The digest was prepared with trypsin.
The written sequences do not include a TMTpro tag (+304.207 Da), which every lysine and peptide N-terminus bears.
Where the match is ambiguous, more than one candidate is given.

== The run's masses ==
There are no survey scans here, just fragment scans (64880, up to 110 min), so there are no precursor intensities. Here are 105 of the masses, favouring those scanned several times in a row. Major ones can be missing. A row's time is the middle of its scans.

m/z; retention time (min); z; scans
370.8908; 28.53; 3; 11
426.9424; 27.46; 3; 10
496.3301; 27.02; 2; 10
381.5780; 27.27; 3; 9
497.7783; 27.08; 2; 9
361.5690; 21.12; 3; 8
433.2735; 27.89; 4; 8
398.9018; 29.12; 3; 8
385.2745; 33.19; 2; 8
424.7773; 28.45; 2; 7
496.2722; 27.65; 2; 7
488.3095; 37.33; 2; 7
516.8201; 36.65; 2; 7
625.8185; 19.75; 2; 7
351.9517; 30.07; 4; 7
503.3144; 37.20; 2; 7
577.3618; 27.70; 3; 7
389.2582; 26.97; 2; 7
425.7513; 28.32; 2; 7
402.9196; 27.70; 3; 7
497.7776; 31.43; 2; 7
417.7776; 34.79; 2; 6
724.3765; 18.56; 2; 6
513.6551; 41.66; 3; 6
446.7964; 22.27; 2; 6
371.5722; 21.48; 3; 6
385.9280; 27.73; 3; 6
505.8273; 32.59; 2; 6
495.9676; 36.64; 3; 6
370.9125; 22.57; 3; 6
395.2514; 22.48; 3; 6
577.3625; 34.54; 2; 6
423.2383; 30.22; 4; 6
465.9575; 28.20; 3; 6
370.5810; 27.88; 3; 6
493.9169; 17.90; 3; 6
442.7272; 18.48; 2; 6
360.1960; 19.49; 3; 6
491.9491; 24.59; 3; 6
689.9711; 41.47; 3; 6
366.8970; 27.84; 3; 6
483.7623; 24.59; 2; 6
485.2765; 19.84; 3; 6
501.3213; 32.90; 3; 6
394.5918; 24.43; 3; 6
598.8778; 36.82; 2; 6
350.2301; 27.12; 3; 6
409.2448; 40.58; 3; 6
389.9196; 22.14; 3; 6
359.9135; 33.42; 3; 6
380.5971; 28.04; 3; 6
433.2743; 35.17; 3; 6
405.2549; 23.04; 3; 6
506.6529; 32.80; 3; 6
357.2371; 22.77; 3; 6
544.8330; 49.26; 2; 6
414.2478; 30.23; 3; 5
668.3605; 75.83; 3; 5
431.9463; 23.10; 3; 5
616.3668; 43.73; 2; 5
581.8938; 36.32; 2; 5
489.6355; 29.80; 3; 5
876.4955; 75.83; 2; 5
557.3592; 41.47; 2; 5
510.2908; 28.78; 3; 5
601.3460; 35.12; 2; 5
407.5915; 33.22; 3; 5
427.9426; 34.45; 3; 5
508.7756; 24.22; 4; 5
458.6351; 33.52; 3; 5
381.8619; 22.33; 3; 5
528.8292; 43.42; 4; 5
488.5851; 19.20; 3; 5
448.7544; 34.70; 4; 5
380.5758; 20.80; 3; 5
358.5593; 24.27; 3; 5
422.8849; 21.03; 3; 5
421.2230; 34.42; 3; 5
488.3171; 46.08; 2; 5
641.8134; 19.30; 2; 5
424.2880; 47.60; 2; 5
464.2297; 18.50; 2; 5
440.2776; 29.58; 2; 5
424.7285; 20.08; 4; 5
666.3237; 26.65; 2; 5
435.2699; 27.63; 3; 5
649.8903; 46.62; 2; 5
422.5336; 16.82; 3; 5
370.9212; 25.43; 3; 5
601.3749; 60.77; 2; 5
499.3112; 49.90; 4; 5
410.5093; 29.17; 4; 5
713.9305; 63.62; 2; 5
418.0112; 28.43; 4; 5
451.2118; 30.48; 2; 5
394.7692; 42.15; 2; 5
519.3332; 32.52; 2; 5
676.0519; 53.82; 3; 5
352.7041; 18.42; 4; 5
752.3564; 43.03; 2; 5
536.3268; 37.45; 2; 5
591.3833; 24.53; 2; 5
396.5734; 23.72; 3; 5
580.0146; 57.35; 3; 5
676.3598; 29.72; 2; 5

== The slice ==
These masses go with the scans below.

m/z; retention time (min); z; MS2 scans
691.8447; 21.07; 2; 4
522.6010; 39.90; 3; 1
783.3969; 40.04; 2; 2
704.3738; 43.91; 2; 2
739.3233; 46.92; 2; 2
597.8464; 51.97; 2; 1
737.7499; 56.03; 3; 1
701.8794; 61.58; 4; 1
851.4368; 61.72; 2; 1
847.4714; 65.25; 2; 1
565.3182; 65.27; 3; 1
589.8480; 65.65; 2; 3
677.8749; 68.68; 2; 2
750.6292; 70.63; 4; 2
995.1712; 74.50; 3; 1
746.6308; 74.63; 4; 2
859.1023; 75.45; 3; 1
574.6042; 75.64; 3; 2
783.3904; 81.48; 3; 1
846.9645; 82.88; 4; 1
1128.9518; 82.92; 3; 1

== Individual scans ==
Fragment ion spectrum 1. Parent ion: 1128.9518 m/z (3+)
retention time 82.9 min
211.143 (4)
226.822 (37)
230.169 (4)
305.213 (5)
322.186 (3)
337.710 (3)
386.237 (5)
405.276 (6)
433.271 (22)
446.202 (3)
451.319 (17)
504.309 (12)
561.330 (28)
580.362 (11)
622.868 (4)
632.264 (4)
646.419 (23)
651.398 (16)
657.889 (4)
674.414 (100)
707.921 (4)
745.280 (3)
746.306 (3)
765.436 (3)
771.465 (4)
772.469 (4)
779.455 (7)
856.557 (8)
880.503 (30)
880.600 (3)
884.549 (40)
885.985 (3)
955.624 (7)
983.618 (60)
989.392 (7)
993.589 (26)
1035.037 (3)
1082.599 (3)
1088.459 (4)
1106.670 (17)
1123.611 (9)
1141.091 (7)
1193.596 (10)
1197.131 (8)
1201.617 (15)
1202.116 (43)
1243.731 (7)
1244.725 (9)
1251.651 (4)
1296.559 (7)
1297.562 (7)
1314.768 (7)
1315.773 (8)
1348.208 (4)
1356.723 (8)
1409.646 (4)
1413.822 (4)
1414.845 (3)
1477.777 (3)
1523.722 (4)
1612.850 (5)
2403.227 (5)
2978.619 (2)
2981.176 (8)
Top hit: QAGLPLVPGYQGENQDVAHLITQAEK [99%]
Annotation:
m/z 674.414: b4
m/z 983.618: b7
m/z 884.549: b6
m/z 880.503: y5
m/z 561.330: b3
m/z 993.589: y6
m/z 646.419: a4
m/z 433.271: b1
m/z 451.319: y1
m/z 1106.670: y7
m/z 651.398: y3
m/z 1201.617: y19^2
m/z 504.309: b2
m/z 580.362: y2
m/z 1244.725: y8 M+1
m/z 1315.773: y9 M+1
m/z 856.557: a6
m/z 955.624: a7
m/z 779.455: y4
m/z 1243.731: y8
m/z 1314.768: y9
m/z 405.276: a1
m/z 305.213: whole tag
m/z 657.889: y9^2
m/z 632.264: int(PGYQGE)
m/z 1413.822: y10
m/z 771.465: b5
m/z 211.143: int(LP)
m/z 885.985: y13^2
m/z 446.202: int(PGYQ)
m/z 322.186: int(AHL)

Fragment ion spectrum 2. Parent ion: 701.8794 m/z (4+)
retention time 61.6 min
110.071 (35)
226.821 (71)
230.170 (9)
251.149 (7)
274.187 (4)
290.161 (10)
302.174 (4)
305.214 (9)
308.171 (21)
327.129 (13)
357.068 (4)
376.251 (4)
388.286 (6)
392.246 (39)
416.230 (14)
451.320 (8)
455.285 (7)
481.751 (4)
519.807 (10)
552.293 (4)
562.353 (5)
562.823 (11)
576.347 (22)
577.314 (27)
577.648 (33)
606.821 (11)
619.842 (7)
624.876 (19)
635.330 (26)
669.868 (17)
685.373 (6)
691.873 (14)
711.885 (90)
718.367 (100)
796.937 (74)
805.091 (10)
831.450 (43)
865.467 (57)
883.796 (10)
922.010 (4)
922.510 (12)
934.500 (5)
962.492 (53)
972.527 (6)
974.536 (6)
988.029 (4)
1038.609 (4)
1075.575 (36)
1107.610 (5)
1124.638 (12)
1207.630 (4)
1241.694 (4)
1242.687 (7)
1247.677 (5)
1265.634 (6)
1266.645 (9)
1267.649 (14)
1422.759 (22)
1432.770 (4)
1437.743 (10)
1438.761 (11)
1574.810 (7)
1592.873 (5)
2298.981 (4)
Top hit: SPGGDIMIHGLPSNPQKYER [99%]
Annotation:
m/z 718.367: b5
m/z 711.885: y9^2
m/z 796.937: y11^2
m/z 865.467: y12^2
m/z 962.492: b7
m/z 831.450: b6
m/z 392.246: b1
m/z 1075.575: b8
m/z 110.071: imm(H)
m/z 577.648: y12^3 M+1
m/z 577.314: y12^3
m/z 635.330: b10^2
m/z 1422.759: y9
m/z 308.171: int(IHG)
m/z 691.873: b11^2
m/z 327.129: int(PGGD)
m/z 1124.638: y6
m/z 606.821: b9^2
m/z 562.823: y6^2
m/z 805.091: y19^3
m/z 305.214: whole tag
m/z 619.842: y7^2
m/z 251.149: int(IH)
m/z 1592.873: y11
m/z 934.500: a7
m/z 1107.610: y6-NH3
m/z 922.010: y13^2

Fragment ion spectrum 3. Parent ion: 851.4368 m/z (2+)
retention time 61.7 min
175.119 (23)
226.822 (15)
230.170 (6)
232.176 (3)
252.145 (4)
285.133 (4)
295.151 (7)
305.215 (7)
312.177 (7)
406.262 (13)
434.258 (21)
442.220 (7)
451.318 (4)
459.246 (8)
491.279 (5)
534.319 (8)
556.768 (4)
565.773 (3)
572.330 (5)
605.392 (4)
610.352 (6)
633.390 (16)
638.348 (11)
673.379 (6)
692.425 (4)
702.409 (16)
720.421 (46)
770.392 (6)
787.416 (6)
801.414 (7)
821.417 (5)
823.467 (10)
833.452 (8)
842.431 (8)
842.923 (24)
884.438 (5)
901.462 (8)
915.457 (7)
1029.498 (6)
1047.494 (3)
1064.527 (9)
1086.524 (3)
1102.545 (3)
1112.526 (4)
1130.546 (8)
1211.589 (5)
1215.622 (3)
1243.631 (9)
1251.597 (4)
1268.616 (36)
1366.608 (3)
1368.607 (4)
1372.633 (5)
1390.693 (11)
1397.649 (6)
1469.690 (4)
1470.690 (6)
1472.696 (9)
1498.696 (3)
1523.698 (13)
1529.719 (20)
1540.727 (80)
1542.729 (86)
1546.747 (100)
Top hit: EGFYNNTIFHR [99%]
Annotation:
m/z 1268.616: y10
m/z 842.923: p-NH3^2
m/z 175.119: y1
m/z 434.258: b1
m/z 406.262: a1
m/z 638.348: b3
m/z 1390.693: b9
m/z 1243.631: b8
m/z 1064.527: y8
m/z 1130.546: b7
m/z 842.431: p-H2O^2
m/z 901.462: y7
m/z 459.246: y3
m/z 915.457: b5
m/z 305.215: whole tag
m/z 295.151: y2-NH3
m/z 312.177: y2
m/z 801.414: b4
m/z 442.220: y3-NH3
m/z 1029.498: b6
m/z 673.379: y5
m/z 770.392: y6-NH3
m/z 610.352: a3
m/z 787.416: y6
m/z 884.438: y7-NH3
m/z 491.279: b2
m/z 1211.589: y9
m/z 572.330: y4
m/z 1112.526: b7-H2O
m/z 1251.597: y10-NH3
m/z 1102.545: a7
m/z 1047.494: y8-NH3

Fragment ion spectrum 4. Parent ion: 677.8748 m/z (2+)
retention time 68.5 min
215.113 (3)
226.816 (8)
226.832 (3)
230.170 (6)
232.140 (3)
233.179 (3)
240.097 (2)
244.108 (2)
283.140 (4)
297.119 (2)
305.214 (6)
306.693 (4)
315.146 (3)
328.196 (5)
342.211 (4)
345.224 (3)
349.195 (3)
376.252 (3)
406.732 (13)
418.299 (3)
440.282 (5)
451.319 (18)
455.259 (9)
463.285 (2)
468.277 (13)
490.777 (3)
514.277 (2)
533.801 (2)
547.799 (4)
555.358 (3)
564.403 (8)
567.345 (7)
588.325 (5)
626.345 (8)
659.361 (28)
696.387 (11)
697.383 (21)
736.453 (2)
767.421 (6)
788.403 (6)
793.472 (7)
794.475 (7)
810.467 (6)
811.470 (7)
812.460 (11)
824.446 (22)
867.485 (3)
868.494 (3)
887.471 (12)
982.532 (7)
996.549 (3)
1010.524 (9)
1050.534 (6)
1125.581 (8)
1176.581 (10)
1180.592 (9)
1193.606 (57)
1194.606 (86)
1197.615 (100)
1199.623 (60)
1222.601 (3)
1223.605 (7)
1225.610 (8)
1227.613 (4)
Top hit: YVEAGWLGR [99%]
Annotation:
m/z 659.361: y6
m/z 824.446: b5
m/z 468.277: b1
m/z 887.471: y8
m/z 696.387: b3
m/z 1010.524: b6
m/z 982.532: a6
m/z 567.345: b2
m/z 305.214: whole tag
m/z 788.403: y7
m/z 767.421: b4
m/z 588.325: y5
m/z 440.282: a1
m/z 328.196: y3-NH3
m/z 345.224: y3
m/z 215.113: y2-NH3
m/z 232.140: y2
m/z 514.277: y4-NH3

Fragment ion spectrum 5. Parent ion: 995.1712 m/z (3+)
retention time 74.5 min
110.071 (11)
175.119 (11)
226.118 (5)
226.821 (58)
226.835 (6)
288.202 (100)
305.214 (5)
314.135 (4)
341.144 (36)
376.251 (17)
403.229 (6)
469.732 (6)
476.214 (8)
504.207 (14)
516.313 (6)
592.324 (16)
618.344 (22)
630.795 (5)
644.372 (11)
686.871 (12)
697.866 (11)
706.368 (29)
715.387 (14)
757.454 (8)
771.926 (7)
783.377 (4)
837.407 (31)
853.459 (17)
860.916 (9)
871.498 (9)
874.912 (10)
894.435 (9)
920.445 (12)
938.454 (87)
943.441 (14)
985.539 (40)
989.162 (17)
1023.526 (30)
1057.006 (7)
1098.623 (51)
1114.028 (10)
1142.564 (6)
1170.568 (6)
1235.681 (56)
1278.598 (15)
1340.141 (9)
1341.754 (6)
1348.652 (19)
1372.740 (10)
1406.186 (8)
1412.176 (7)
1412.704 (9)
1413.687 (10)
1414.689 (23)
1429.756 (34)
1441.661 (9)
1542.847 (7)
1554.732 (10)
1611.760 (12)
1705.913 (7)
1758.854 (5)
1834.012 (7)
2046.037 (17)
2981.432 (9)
Top hit: ASENMTPQDYIGHHLNNLQLDLR [99%]
Annotation:
m/z 288.202: y2
m/z 938.454: b6
m/z 1235.681: y10
m/z 1098.623: y9
m/z 985.539: y8
m/z 341.144: int(PQD)
m/z 1429.756: y12
m/z 837.407: b5
m/z 1023.526: y17^2
m/z 706.368: b4
m/z 618.344: y10^2
m/z 1348.652: b21^2
m/z 853.459: y14^2
m/z 376.251: b1
m/z 2046.037: y17
m/z 989.162: p-H2O^3
m/z 592.324: b3
m/z 1278.598: b9
m/z 504.207: int(PQDY)
m/z 715.387: y12^2
m/z 943.441: b14^2
m/z 1611.760: b12
m/z 920.445: b6-H2O
m/z 686.871: y11^2
m/z 644.372: y5
m/z 110.071: imm(H)
m/z 175.119: y1
m/z 1554.732: b11
m/z 1114.028: b17^2
m/z 1372.740: y11
m/z 874.912: b13^2
m/z 1441.661: b10
m/z 871.498: y7
m/z 1340.141: b21-NH3^2
m/z 757.454: y6
m/z 1542.847: y13
m/z 1705.913: y14
m/z 771.926: y13^2
m/z 1057.006: b16^2
m/z 1170.568: b18^2
m/z 516.313: y4
m/z 403.229: y3
m/z 226.118: int(PQ)
m/z 305.214: whole tag

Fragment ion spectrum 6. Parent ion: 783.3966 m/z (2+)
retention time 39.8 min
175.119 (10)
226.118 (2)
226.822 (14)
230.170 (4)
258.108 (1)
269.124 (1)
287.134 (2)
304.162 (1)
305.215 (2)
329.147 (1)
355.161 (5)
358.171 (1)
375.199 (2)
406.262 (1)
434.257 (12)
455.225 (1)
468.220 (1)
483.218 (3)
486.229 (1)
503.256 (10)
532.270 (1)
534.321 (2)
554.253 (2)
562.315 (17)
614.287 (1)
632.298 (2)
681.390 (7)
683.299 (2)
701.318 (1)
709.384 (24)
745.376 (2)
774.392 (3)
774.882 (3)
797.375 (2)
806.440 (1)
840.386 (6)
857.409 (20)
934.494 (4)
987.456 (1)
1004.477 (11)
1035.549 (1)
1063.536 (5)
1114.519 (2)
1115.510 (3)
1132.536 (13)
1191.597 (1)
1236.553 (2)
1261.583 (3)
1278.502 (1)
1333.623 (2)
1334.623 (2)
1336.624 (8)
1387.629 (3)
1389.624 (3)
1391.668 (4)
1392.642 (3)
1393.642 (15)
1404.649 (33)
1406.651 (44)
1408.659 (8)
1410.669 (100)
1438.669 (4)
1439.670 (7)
Top hit: EQFPQEQAER [99%]
Annotation:
m/z 709.384: b3
m/z 857.409: y7
m/z 562.315: b2
m/z 1132.536: y9
m/z 434.257: b1
m/z 1004.477: y8
m/z 503.256: y4
m/z 175.119: y1
m/z 681.390: a3
m/z 840.386: y7-NH3
m/z 1063.536: b6
m/z 355.161: int(PQE)
m/z 1391.668: b9
m/z 934.494: b5
m/z 483.218: int(PQEQ)
m/z 774.882: p-NH3^2
m/z 1115.510: y9-NH3
m/z 774.392: p-H2O^2
m/z 1114.519: y9-H2O
m/z 534.321: a2
m/z 554.253: int(PQEQA)
m/z 632.298: y5
m/z 683.299: int(PQEQAE)
m/z 375.199: y3
m/z 305.215: whole tag
m/z 287.134: y2-NH3
m/z 1035.549: a6
m/z 406.262: a1
m/z 304.162: y2
m/z 987.456: y8-NH3
m/z 1191.597: b7
m/z 806.440: b4
m/z 358.171: y3-NH3
m/z 329.147: int(EQA)
m/z 486.229: y4-NH3
m/z 614.287: y5-H2O

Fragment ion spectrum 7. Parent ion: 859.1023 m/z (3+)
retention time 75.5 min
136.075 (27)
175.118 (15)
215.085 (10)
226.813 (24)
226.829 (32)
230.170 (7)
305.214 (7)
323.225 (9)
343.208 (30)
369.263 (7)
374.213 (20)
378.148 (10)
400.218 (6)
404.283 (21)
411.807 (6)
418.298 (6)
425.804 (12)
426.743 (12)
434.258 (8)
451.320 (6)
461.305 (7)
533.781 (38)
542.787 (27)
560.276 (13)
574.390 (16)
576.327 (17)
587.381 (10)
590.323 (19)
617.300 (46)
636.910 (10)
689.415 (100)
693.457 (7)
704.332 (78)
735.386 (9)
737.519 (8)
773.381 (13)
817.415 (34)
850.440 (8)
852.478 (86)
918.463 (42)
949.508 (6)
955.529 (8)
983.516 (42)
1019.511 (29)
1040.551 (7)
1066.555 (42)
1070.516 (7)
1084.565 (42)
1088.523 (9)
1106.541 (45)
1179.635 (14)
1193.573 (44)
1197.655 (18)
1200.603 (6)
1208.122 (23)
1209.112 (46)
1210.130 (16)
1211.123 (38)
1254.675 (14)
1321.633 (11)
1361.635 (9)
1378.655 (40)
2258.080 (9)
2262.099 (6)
Top hit: VGLDYMTLGQSSTTLSGGEAQR [99%]
Annotation:
m/z 689.415: b4
m/z 852.478: b5
m/z 704.332: y7
m/z 617.300: y6
m/z 1106.541: y11
m/z 1193.573: y12
m/z 1066.555: b7-H2O
m/z 1084.565: b7
m/z 983.516: b6
m/z 918.463: y9
m/z 1378.655: y14
m/z 817.415: y8
m/z 1019.511: y10
m/z 136.075: imm(Y)
m/z 404.283: b1
m/z 374.213: y3
m/z 1197.655: b8
m/z 574.390: b3
m/z 175.118: y1
m/z 1254.675: b9
m/z 1179.635: b8-H2O
m/z 560.276: y5
m/z 1321.633: y13
m/z 1361.635: y14-NH3
m/z 1088.523: y11-H2O
m/z 955.529: a6
m/z 305.214: whole tag
m/z 461.305: b2
m/z 400.218: int(TLGQ)

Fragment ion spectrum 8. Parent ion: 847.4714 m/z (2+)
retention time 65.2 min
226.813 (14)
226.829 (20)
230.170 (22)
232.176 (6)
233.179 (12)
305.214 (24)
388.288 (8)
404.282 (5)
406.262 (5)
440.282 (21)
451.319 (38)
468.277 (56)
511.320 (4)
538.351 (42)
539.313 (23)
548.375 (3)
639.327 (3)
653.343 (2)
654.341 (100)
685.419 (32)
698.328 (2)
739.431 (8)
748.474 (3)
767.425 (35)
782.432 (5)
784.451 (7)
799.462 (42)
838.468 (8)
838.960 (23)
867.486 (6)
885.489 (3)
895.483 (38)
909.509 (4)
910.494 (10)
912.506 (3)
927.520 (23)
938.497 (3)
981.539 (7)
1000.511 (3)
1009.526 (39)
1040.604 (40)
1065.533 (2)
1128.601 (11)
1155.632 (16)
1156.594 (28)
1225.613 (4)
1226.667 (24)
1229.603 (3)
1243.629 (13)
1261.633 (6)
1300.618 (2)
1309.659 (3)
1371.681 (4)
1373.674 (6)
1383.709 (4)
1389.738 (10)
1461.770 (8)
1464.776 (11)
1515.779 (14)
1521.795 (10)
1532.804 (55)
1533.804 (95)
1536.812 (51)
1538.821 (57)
Top hit: YADLQNFSK [99%]
Annotation:
m/z 654.341: b3
m/z 468.277: b1
m/z 538.351: y2
m/z 799.462: y4
m/z 1040.604: y6
m/z 1009.526: b6
m/z 895.483: b5
m/z 451.319: y1
m/z 767.425: b4
m/z 685.419: y3
m/z 1156.594: b7
m/z 1226.667: y8
m/z 305.214: whole tag
m/z 838.960: p-NH3^2
m/z 539.313: b2
m/z 927.520: y5
m/z 440.282: a1
m/z 1155.632: y7
m/z 1243.629: b8
m/z 1128.601: a7
m/z 910.494: y5-NH3
m/z 739.431: a4
m/z 838.468: p-H2O^2
m/z 867.486: a5
m/z 782.432: y4-NH3
m/z 909.509: y5-H2O
m/z 1225.613: b8-H2O
m/z 511.320: a2

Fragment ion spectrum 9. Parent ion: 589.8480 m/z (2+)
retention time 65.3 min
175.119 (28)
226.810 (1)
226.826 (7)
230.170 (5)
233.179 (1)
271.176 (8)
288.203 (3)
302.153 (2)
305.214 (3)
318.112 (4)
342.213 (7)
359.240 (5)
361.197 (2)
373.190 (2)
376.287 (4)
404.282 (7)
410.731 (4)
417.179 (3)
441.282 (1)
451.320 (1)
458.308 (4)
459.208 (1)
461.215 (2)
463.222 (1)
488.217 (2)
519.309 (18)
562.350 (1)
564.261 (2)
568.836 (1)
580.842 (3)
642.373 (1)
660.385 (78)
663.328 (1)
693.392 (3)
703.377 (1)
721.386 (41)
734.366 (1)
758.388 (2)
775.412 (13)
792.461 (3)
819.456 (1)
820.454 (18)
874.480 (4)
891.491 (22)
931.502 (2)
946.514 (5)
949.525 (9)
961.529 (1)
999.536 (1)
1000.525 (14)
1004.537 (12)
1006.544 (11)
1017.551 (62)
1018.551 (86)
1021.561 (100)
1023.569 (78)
Top hit: VDAMVALR [99%]
Annotation:
m/z 660.385: y6
m/z 721.386: b4
m/z 175.119: y1
m/z 891.491: b6
m/z 820.454: b5
m/z 519.309: b2
m/z 775.412: y7
m/z 271.176: y2-NH3
m/z 342.213: y3-NH3
m/z 404.282: b1
m/z 359.240: y3
m/z 318.112: int(DAM)
m/z 376.287: a1
m/z 458.308: y4
m/z 693.392: a4
m/z 305.214: whole tag
m/z 288.203: y2
m/z 792.461: a5
m/z 417.179: int(DAMV)
m/z 580.842: p-H2O^2
m/z 758.388: y7-NH3
m/z 302.153: int(AMV)
m/z 373.190: int(AMVA)
m/z 441.282: y4-NH3
m/z 703.377: b4-H2O
m/z 562.350: a3

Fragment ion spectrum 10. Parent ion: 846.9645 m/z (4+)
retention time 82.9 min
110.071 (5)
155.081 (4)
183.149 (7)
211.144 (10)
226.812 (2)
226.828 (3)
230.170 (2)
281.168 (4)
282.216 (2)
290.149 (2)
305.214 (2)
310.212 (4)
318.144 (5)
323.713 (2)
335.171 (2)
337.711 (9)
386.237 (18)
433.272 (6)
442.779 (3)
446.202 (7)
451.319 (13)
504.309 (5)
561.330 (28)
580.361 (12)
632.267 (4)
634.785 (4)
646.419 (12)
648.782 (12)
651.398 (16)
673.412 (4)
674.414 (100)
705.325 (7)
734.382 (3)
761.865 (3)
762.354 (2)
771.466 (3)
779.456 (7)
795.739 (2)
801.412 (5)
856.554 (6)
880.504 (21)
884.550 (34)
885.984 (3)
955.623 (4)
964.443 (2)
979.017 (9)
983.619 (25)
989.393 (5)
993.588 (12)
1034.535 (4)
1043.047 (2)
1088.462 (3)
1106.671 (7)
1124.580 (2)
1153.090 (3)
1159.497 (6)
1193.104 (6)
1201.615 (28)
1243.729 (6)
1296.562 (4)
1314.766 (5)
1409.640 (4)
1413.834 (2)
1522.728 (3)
Same neutral mass as scan 1, in a different charge state and at about the same time. Shared peaks include scan 1's y5, y6, y7, y8, y9, y10, y13^2 and y19^2.
Top hit: QAGLPLVPGYQGENQDVAHLITQAEK [99%]
Annotation:
m/z 674.414: b4
m/z 884.550: b6
m/z 1201.615: y19^2
m/z 561.330: b3
m/z 983.619: b7
m/z 880.504: y5
m/z 651.398: y3
m/z 451.319: y1
m/z 580.361: y2
m/z 993.588: y6
m/z 646.419: a4
m/z 211.144: int(LP)
m/z 979.017: y15^2
m/z 183.149: int(LP-CO)
m/z 1106.671: y7
m/z 779.456: y4
m/z 446.202: int(PGYQ)
m/z 1193.104: y19-NH3^2
m/z 1243.729: y8
m/z 433.272: b1
m/z 856.554: a6
m/z 801.412: y19^3
m/z 110.071: imm(H)
m/z 504.309: b2
m/z 318.144: int(PGY)
m/z 1314.766: y9
m/z 310.212: int(PLV)
m/z 1034.535: y16-NH3^2
m/z 955.623: a7
m/z 632.267: int(PGYQGE)
m/z 155.081: int(PG)
m/z 1153.090: y18^2
m/z 771.466: b5
m/z 885.984: y13^2
m/z 1124.580: y17^2
m/z 1043.047: y16^2
m/z 1413.834: y10
m/z 305.214: whole tag

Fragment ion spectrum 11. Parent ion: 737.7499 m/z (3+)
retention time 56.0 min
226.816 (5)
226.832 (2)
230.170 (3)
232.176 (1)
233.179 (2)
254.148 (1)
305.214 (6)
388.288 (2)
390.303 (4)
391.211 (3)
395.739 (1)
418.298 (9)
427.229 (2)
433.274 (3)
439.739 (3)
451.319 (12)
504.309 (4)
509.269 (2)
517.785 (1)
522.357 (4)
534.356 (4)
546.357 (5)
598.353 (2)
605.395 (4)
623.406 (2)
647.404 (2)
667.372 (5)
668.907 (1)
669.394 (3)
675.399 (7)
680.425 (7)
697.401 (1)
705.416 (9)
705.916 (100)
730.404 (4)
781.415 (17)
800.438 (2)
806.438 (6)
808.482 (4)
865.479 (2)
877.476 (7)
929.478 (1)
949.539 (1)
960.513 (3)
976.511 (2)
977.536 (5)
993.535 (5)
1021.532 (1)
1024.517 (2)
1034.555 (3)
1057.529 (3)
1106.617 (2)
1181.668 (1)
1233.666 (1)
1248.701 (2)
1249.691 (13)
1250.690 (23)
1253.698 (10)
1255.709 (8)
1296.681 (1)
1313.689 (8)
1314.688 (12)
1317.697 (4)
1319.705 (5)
Top hit: QAYNPVGVGNVQGTAK [99%]
Annotation:
m/z 781.415: b4
m/z 451.319: y1
m/z 680.425: y4
m/z 305.214: whole tag
m/z 667.372: b3
m/z 977.536: b6
m/z 808.482: y5
m/z 504.309: b2
m/z 605.395: y3-H2O
m/z 522.357: y2
m/z 960.513: b6-NH3
m/z 1034.555: b7
m/z 433.274: b1
m/z 623.406: y3
m/z 949.539: a6
m/z 395.739: y5-H2O^2
Likely co-fragmented peptide: LQEMAM[+15.9949]K, 2+, precursor 737.92. Ions: b2 546.357, y2 598.353, y3 669.394, b3 675.399, b4 806.438, b5 877.476, y5 929.478, b6 1024.517, y6 1057.529

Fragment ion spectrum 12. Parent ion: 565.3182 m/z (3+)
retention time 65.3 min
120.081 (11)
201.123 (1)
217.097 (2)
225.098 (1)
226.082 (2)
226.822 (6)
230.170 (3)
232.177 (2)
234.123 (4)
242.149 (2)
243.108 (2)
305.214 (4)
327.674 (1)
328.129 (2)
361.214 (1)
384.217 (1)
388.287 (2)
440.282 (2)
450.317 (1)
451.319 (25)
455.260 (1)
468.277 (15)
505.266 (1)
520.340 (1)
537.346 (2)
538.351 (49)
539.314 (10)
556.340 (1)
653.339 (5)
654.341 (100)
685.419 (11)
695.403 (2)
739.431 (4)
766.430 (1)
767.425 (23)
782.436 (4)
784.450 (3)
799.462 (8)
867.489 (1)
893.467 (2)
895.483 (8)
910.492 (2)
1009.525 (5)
Same neutral mass as scan 8, at another charge and at about the same time. Recurring here: that scan's b3, b4, b5, b6, y1, y2, y3 and y4.
Top hit: YADLQNFSK [99%]
Annotation:
m/z 654.341: b3
m/z 538.351: y2
m/z 451.319: y1
m/z 767.425: b4
m/z 468.277: b1
m/z 685.419: y3
m/z 120.081: imm(F)
m/z 539.314: b2
m/z 895.483: b5
m/z 799.462: y4
m/z 1009.525: b6
m/z 305.214: whole tag
m/z 782.436: y4-NH3
m/z 739.431: a4
m/z 440.282: a1
m/z 242.149: int(LQ)
m/z 243.108: int(QN)
m/z 910.492: y5-NH3
m/z 867.489: a5
m/z 520.340: y2-H2O
m/z 455.260: y5-H2O^2

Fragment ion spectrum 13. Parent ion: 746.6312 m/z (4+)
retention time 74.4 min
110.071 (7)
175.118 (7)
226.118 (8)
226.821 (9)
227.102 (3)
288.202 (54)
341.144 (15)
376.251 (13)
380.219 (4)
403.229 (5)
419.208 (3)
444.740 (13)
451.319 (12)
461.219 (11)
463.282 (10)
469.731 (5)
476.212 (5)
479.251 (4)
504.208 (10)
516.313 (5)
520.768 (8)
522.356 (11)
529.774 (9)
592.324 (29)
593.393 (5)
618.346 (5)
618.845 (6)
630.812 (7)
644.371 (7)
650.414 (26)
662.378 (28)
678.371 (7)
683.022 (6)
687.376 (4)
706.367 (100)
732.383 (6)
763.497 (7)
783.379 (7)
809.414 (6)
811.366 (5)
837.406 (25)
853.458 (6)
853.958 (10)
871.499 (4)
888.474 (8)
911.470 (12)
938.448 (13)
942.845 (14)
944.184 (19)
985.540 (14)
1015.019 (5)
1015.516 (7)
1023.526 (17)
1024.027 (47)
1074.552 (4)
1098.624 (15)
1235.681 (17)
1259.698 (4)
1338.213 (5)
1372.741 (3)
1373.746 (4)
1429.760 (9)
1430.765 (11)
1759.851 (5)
Same neutral mass as scan 5, at another charge and at about the same time. The peaks in common include that scan's y8, y9, y10, y10^2, y11, y12, y14^2 and y17^2.
Top hit: ASENMTPQDYIGHHLNNLQLDLR [99%]
Annotation:
m/z 706.367: b4
m/z 288.202: y2
m/z 592.324: b3
m/z 837.406: b5
m/z 1023.526: y17^2
m/z 1235.681: y10
m/z 341.144: int(PQD)
m/z 1098.624: y9
m/z 985.540: y8
m/z 376.251: b1
m/z 938.448: b6
m/z 1430.765: y12 M+1
m/z 853.958: y14^2 M+1
m/z 504.208: int(PQDY)
m/z 463.282: b2
m/z 1429.760: y12
m/z 226.118: int(PQ)
m/z 175.118: y1
m/z 110.071: imm(H)
m/z 644.371: y5
m/z 678.371: a4
m/z 1015.516: y17-NH3^2 M+1
m/z 809.414: a5
m/z 618.845: y10^2 M+1
m/z 853.458: y14^2
m/z 1015.019: y17-NH3^2
m/z 403.229: y3
m/z 618.346: y10^2
m/z 516.313: y4
m/z 871.499: y7
m/z 1373.746: y11 M+1
m/z 1372.741: y11

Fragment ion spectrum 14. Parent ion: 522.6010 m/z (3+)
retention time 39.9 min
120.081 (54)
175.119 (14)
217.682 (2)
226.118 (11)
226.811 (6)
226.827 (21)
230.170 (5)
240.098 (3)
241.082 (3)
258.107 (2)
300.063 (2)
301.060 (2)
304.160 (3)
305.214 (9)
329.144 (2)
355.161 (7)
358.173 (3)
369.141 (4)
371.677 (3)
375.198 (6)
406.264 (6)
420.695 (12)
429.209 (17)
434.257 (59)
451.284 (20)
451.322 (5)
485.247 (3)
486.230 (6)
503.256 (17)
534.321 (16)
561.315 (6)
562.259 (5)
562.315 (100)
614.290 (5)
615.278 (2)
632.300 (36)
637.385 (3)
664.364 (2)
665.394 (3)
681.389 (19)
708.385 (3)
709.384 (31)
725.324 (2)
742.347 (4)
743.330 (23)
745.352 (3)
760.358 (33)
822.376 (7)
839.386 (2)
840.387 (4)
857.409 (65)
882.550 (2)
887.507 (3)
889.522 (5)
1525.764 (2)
The same neutral mass as scan 6, at another charge and at about the same time. The peaks in common include that scan's b2, b3, y1, y2, y3, y4, y5 and y7.
Top hit: EQFPQEQAER [99%]
Annotation:
m/z 562.315: b2
m/z 857.409: y7
m/z 434.257: b1
m/z 120.081: imm(F)
m/z 632.300: y5
m/z 760.358: y6
m/z 709.384: b3
m/z 743.330: y6-NH3
m/z 681.389: a3
m/z 503.256: y4
m/z 429.209: y7^2
m/z 534.321: a2
m/z 175.119: y1
m/z 420.695: y7-NH3^2
m/z 226.118: int(PQ)
m/z 305.214: whole tag
m/z 355.161: int(PQE)
m/z 406.264: a1
m/z 375.198: y3
m/z 486.230: y4-NH3
m/z 614.290: y5-H2O
m/z 742.347: y6-H2O
m/z 840.387: y7-NH3
m/z 358.173: y3-NH3
m/z 304.160: y2
m/z 485.247: y4-H2O
m/z 371.677: y6-H2O^2
m/z 240.098: int(QE-H2O)
m/z 258.107: int(QE)
m/z 329.144: int(EQA)
m/z 615.278: y5-NH3

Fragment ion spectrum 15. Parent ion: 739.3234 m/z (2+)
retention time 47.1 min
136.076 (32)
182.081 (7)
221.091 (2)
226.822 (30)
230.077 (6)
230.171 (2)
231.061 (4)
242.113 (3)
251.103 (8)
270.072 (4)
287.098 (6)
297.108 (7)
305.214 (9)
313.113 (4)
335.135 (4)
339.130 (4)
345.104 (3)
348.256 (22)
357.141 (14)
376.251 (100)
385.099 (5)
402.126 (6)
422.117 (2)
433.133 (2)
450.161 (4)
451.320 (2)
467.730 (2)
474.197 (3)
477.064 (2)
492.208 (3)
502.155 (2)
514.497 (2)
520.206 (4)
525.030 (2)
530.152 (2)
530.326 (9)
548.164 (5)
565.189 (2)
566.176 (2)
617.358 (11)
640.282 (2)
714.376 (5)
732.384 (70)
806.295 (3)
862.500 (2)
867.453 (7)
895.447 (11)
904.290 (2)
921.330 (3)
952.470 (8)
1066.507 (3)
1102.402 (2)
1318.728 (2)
Top hit: APGSDYGNDDY [99%]
Annotation:
m/z 376.251: b1
m/z 732.384: b5
m/z 136.076: imm(Y)
m/z 348.256: a1
m/z 357.141: int(PGSD)
m/z 617.358: b4
m/z 895.447: b6
m/z 530.326: b3
m/z 305.214: whole tag
m/z 952.470: b7
m/z 297.108: y2
m/z 182.081: y1
m/z 867.453: a6
m/z 287.098: int(GND)
m/z 402.126: int(GNDD)
m/z 230.077: int(ND)
m/z 714.376: b5-H2O
m/z 450.161: int(DYGN)
m/z 231.061: int(DD)
m/z 335.135: int(YGN)
m/z 520.206: int(PGSDY)
m/z 242.113: int(PGS)
m/z 345.104: int(NDD)
m/z 1066.507: b8
m/z 221.091: int(YG)
m/z 1102.402: y10
m/z 565.189: y5-H2O
m/z 566.176: y5-NH3

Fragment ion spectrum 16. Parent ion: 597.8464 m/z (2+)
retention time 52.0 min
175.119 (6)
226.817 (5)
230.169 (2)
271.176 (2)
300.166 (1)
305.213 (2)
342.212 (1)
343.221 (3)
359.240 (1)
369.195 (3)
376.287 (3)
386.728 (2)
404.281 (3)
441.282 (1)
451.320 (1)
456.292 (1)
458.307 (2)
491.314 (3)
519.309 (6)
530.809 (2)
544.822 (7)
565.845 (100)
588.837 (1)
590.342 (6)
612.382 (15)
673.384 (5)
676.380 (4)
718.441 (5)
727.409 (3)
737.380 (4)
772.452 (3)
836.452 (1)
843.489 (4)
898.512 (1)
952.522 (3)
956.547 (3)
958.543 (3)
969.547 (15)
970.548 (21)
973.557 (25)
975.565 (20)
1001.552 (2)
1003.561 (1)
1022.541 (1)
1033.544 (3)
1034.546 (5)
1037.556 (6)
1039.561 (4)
Compared with scan 9, this peptide measures about 16.00 Da heavier. Shared peaks include that scan's b1, b2, y1, y3 and y4. Moved by the same mass: scan 9's b4 to 737.380, b5 to 836.452, y6 to 676.380.
Top hit: VDAM[+15.9949]VALR [90%]
Annotation:
m/z 565.845: p-CH4SO^2
m/z 612.382: y6-CH4SO
m/z 175.119: y1
m/z 519.309: b2
m/z 590.342: b3
m/z 673.384: b4-CH4SO
m/z 737.380: b4
m/z 843.489: b6-CH4SO
m/z 676.380: y6
m/z 404.281: b1
m/z 491.314: a2
m/z 727.409: y7-CH4SO
m/z 376.287: a1
m/z 772.452: b5-CH4SO
m/z 271.176: y2-NH3
m/z 305.213: whole tag
m/z 458.307: y4
m/z 588.837: p-H2O^2
m/z 342.212: y3-NH3
m/z 359.240: y3
m/z 836.452: b5
m/z 441.282: y4-NH3

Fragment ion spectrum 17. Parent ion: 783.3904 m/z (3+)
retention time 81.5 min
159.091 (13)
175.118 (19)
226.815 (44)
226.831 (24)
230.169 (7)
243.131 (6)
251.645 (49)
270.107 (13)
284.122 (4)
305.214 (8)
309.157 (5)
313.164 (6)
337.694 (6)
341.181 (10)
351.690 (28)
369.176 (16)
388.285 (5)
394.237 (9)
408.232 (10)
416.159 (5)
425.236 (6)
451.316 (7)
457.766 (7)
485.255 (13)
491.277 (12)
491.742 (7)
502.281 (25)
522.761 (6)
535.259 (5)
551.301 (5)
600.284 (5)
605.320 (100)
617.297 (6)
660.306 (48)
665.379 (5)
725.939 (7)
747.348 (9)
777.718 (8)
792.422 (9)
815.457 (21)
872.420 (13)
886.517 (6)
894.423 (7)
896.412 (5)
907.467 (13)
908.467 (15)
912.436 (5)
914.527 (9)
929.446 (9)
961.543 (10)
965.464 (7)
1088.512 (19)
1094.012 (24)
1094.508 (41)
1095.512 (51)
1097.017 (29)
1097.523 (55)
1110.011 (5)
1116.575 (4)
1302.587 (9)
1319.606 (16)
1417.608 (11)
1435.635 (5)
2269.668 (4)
Top hit: GENPLVDSYSAFFDNGRR [99%]
Annotation:
m/z 605.320: b3
m/z 251.645: y4^2
m/z 660.306: y11^2
m/z 502.281: y4
m/z 815.457: b5
m/z 175.118: y1
m/z 1319.606: y11
m/z 485.255: y4-NH3
m/z 872.420: y15^2
m/z 491.277: b2
m/z 1417.608: y12-NH3
m/z 914.527: b6
m/z 929.446: y16^2
m/z 1302.587: y11-NH3
m/z 747.348: y6-NH3
m/z 777.718: p-NH3^3
m/z 305.214: whole tag
m/z 491.742: y8^2
m/z 894.423: y7-NH3
m/z 965.464: y8-NH3
m/z 243.131: y4-NH3^2
m/z 425.236: int(PLVD)
m/z 309.157: y5^2
m/z 535.259: y9^2
m/z 600.284: y5-NH3
m/z 1116.575: b8

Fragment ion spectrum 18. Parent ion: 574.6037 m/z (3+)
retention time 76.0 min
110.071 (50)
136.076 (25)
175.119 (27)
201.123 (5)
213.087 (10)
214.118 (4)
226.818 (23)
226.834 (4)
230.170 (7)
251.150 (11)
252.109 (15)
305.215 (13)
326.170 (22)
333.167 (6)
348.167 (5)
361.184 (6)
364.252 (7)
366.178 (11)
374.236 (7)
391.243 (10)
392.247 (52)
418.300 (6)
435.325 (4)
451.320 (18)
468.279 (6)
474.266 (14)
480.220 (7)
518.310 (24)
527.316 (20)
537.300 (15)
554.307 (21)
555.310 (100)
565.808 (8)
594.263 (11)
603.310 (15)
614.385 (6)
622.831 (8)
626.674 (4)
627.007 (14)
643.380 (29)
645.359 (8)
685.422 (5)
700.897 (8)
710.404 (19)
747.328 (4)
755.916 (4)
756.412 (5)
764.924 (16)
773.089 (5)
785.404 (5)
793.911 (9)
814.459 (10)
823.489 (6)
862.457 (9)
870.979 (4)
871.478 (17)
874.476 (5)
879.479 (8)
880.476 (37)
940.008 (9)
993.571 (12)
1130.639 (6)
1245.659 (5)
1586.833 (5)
Top hit: unidentified

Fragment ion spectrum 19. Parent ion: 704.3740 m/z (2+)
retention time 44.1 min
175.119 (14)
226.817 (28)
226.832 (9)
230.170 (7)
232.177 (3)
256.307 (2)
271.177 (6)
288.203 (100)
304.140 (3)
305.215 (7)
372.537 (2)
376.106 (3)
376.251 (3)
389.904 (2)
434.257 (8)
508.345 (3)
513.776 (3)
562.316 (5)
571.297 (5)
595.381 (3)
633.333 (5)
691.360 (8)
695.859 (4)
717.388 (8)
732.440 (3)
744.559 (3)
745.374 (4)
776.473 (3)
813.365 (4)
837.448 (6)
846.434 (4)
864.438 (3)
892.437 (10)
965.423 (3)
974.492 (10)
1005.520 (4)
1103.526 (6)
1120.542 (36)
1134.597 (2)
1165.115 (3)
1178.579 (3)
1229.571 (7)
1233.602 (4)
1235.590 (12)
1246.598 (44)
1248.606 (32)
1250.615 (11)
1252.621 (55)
Top hit: EQESNLDLR [99%]
Annotation:
m/z 288.203: y2
m/z 1120.542: b7
m/z 175.119: y1
m/z 892.437: b5
m/z 974.492: y8
m/z 691.360: b3
m/z 717.388: y6
m/z 434.257: b1
m/z 305.215: whole tag
m/z 271.177: y2-NH3
m/z 1103.526: b7-NH3
m/z 562.316: b2
m/z 1005.520: b6
m/z 695.859: p-NH3^2
m/z 846.434: y7
m/z 864.438: a5

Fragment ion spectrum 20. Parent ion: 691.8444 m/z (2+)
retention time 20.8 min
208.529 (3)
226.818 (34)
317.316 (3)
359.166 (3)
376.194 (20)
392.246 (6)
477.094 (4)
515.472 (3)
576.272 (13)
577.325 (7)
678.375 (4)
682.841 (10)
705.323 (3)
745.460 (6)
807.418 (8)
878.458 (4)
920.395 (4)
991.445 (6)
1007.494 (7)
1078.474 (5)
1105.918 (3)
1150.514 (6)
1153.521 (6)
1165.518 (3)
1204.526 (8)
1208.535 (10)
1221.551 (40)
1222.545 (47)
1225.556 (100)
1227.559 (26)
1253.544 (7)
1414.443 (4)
Top hit: SANTEAQ[+0.9840]GSGR [99%]
Annotation:
m/z 376.194: y4
m/z 576.272: y6
m/z 682.841: p-H2O^2
m/z 807.418: b5
m/z 577.325: b3
m/z 1007.494: b7
m/z 991.445: y10
m/z 392.246: b1
m/z 678.375: b4
m/z 878.458: b6
m/z 920.395: y9
m/z 359.166: y4-NH3
m/z 705.323: y7

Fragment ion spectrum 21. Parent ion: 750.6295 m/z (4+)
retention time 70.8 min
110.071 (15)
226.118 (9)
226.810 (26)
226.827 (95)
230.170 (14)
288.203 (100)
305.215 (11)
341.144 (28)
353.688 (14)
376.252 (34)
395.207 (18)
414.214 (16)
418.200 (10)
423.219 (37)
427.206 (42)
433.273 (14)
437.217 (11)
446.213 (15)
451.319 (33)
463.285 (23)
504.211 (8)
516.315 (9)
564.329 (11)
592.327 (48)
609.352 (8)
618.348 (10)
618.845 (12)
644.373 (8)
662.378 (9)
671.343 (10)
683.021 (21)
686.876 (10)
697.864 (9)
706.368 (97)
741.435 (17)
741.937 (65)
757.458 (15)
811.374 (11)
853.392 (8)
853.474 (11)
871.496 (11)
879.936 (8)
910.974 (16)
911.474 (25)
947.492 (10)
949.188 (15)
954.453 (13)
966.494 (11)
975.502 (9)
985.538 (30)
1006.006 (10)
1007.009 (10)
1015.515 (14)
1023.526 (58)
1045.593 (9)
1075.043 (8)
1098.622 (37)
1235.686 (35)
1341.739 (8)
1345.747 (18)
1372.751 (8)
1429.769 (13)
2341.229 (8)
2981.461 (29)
Relative to scan 13, this peptide measures about 15.99 Da heavier. Shared peaks include scan 13's y7, y8, y9, y10, y10^2, y11, y12 and y17^2. Shifted by that mass: scan 13's b6 to 954.453.
Top hit: ASENM[+15.9949]TPQDYIGHHLNNLQLDLR [99%]
Annotation:
m/z 288.203: y2
m/z 706.368: b4
m/z 1023.526: y17^2
m/z 592.327: b3
m/z 1098.622: y9
m/z 1235.686: y10
m/z 376.252: b1
m/z 985.538: y8
m/z 341.144: int(PQD)
m/z 911.474: y15^2 M+1
m/z 463.285: b2
m/z 910.974: y15^2
m/z 110.071: imm(H)
m/z 757.458: y6
m/z 954.453: b6
m/z 1429.769: y12
m/z 618.845: y10^2 M+1
m/z 871.496: y7
m/z 305.215: whole tag
m/z 966.494: y16-NH3^2
m/z 564.329: a3
m/z 686.876: y11^2
m/z 618.348: y10^2
m/z 226.118: int(PQ)
m/z 516.315: y4
m/z 1372.751: y11
m/z 504.211: int(PQDY)
m/z 644.373: y5

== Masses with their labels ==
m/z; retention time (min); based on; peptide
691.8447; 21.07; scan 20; SANTEAQ[+0.9840]GSGR
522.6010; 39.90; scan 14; EQFPQEQAER
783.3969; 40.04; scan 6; EQFPQEQAER
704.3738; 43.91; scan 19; EQESNLDLR
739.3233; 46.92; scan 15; APGSDYGNDDY
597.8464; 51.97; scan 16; VDAM[+15.9949]VALR
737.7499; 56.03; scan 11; QAYNPVGVGNVQGTAK
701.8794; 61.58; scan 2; SPGGDIMIHGLPSNPQKYER
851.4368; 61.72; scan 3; EGFYNNTIFHR
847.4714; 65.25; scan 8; YADLQNFSK
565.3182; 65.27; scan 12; YADLQNFSK
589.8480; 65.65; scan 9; VDAMVALR
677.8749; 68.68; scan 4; YVEAGWLGR
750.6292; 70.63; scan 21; ASENM[+15.9949]TPQDYIGHHLNNLQLDLR
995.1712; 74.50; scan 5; ASENMTPQDYIGHHLNNLQLDLR
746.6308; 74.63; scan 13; ASENMTPQDYIGHHLNNLQLDLR
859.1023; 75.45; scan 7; VGLDYMTLGQSSTTLSGGEAQR
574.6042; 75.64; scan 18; unassigned
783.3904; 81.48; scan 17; GENPLVDSYSAFFDNGRR
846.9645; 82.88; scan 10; QAGLPLVPGYQGENQDVAHLITQAEK
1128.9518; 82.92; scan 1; QAGLPLVPGYQGENQDVAHLITQAEK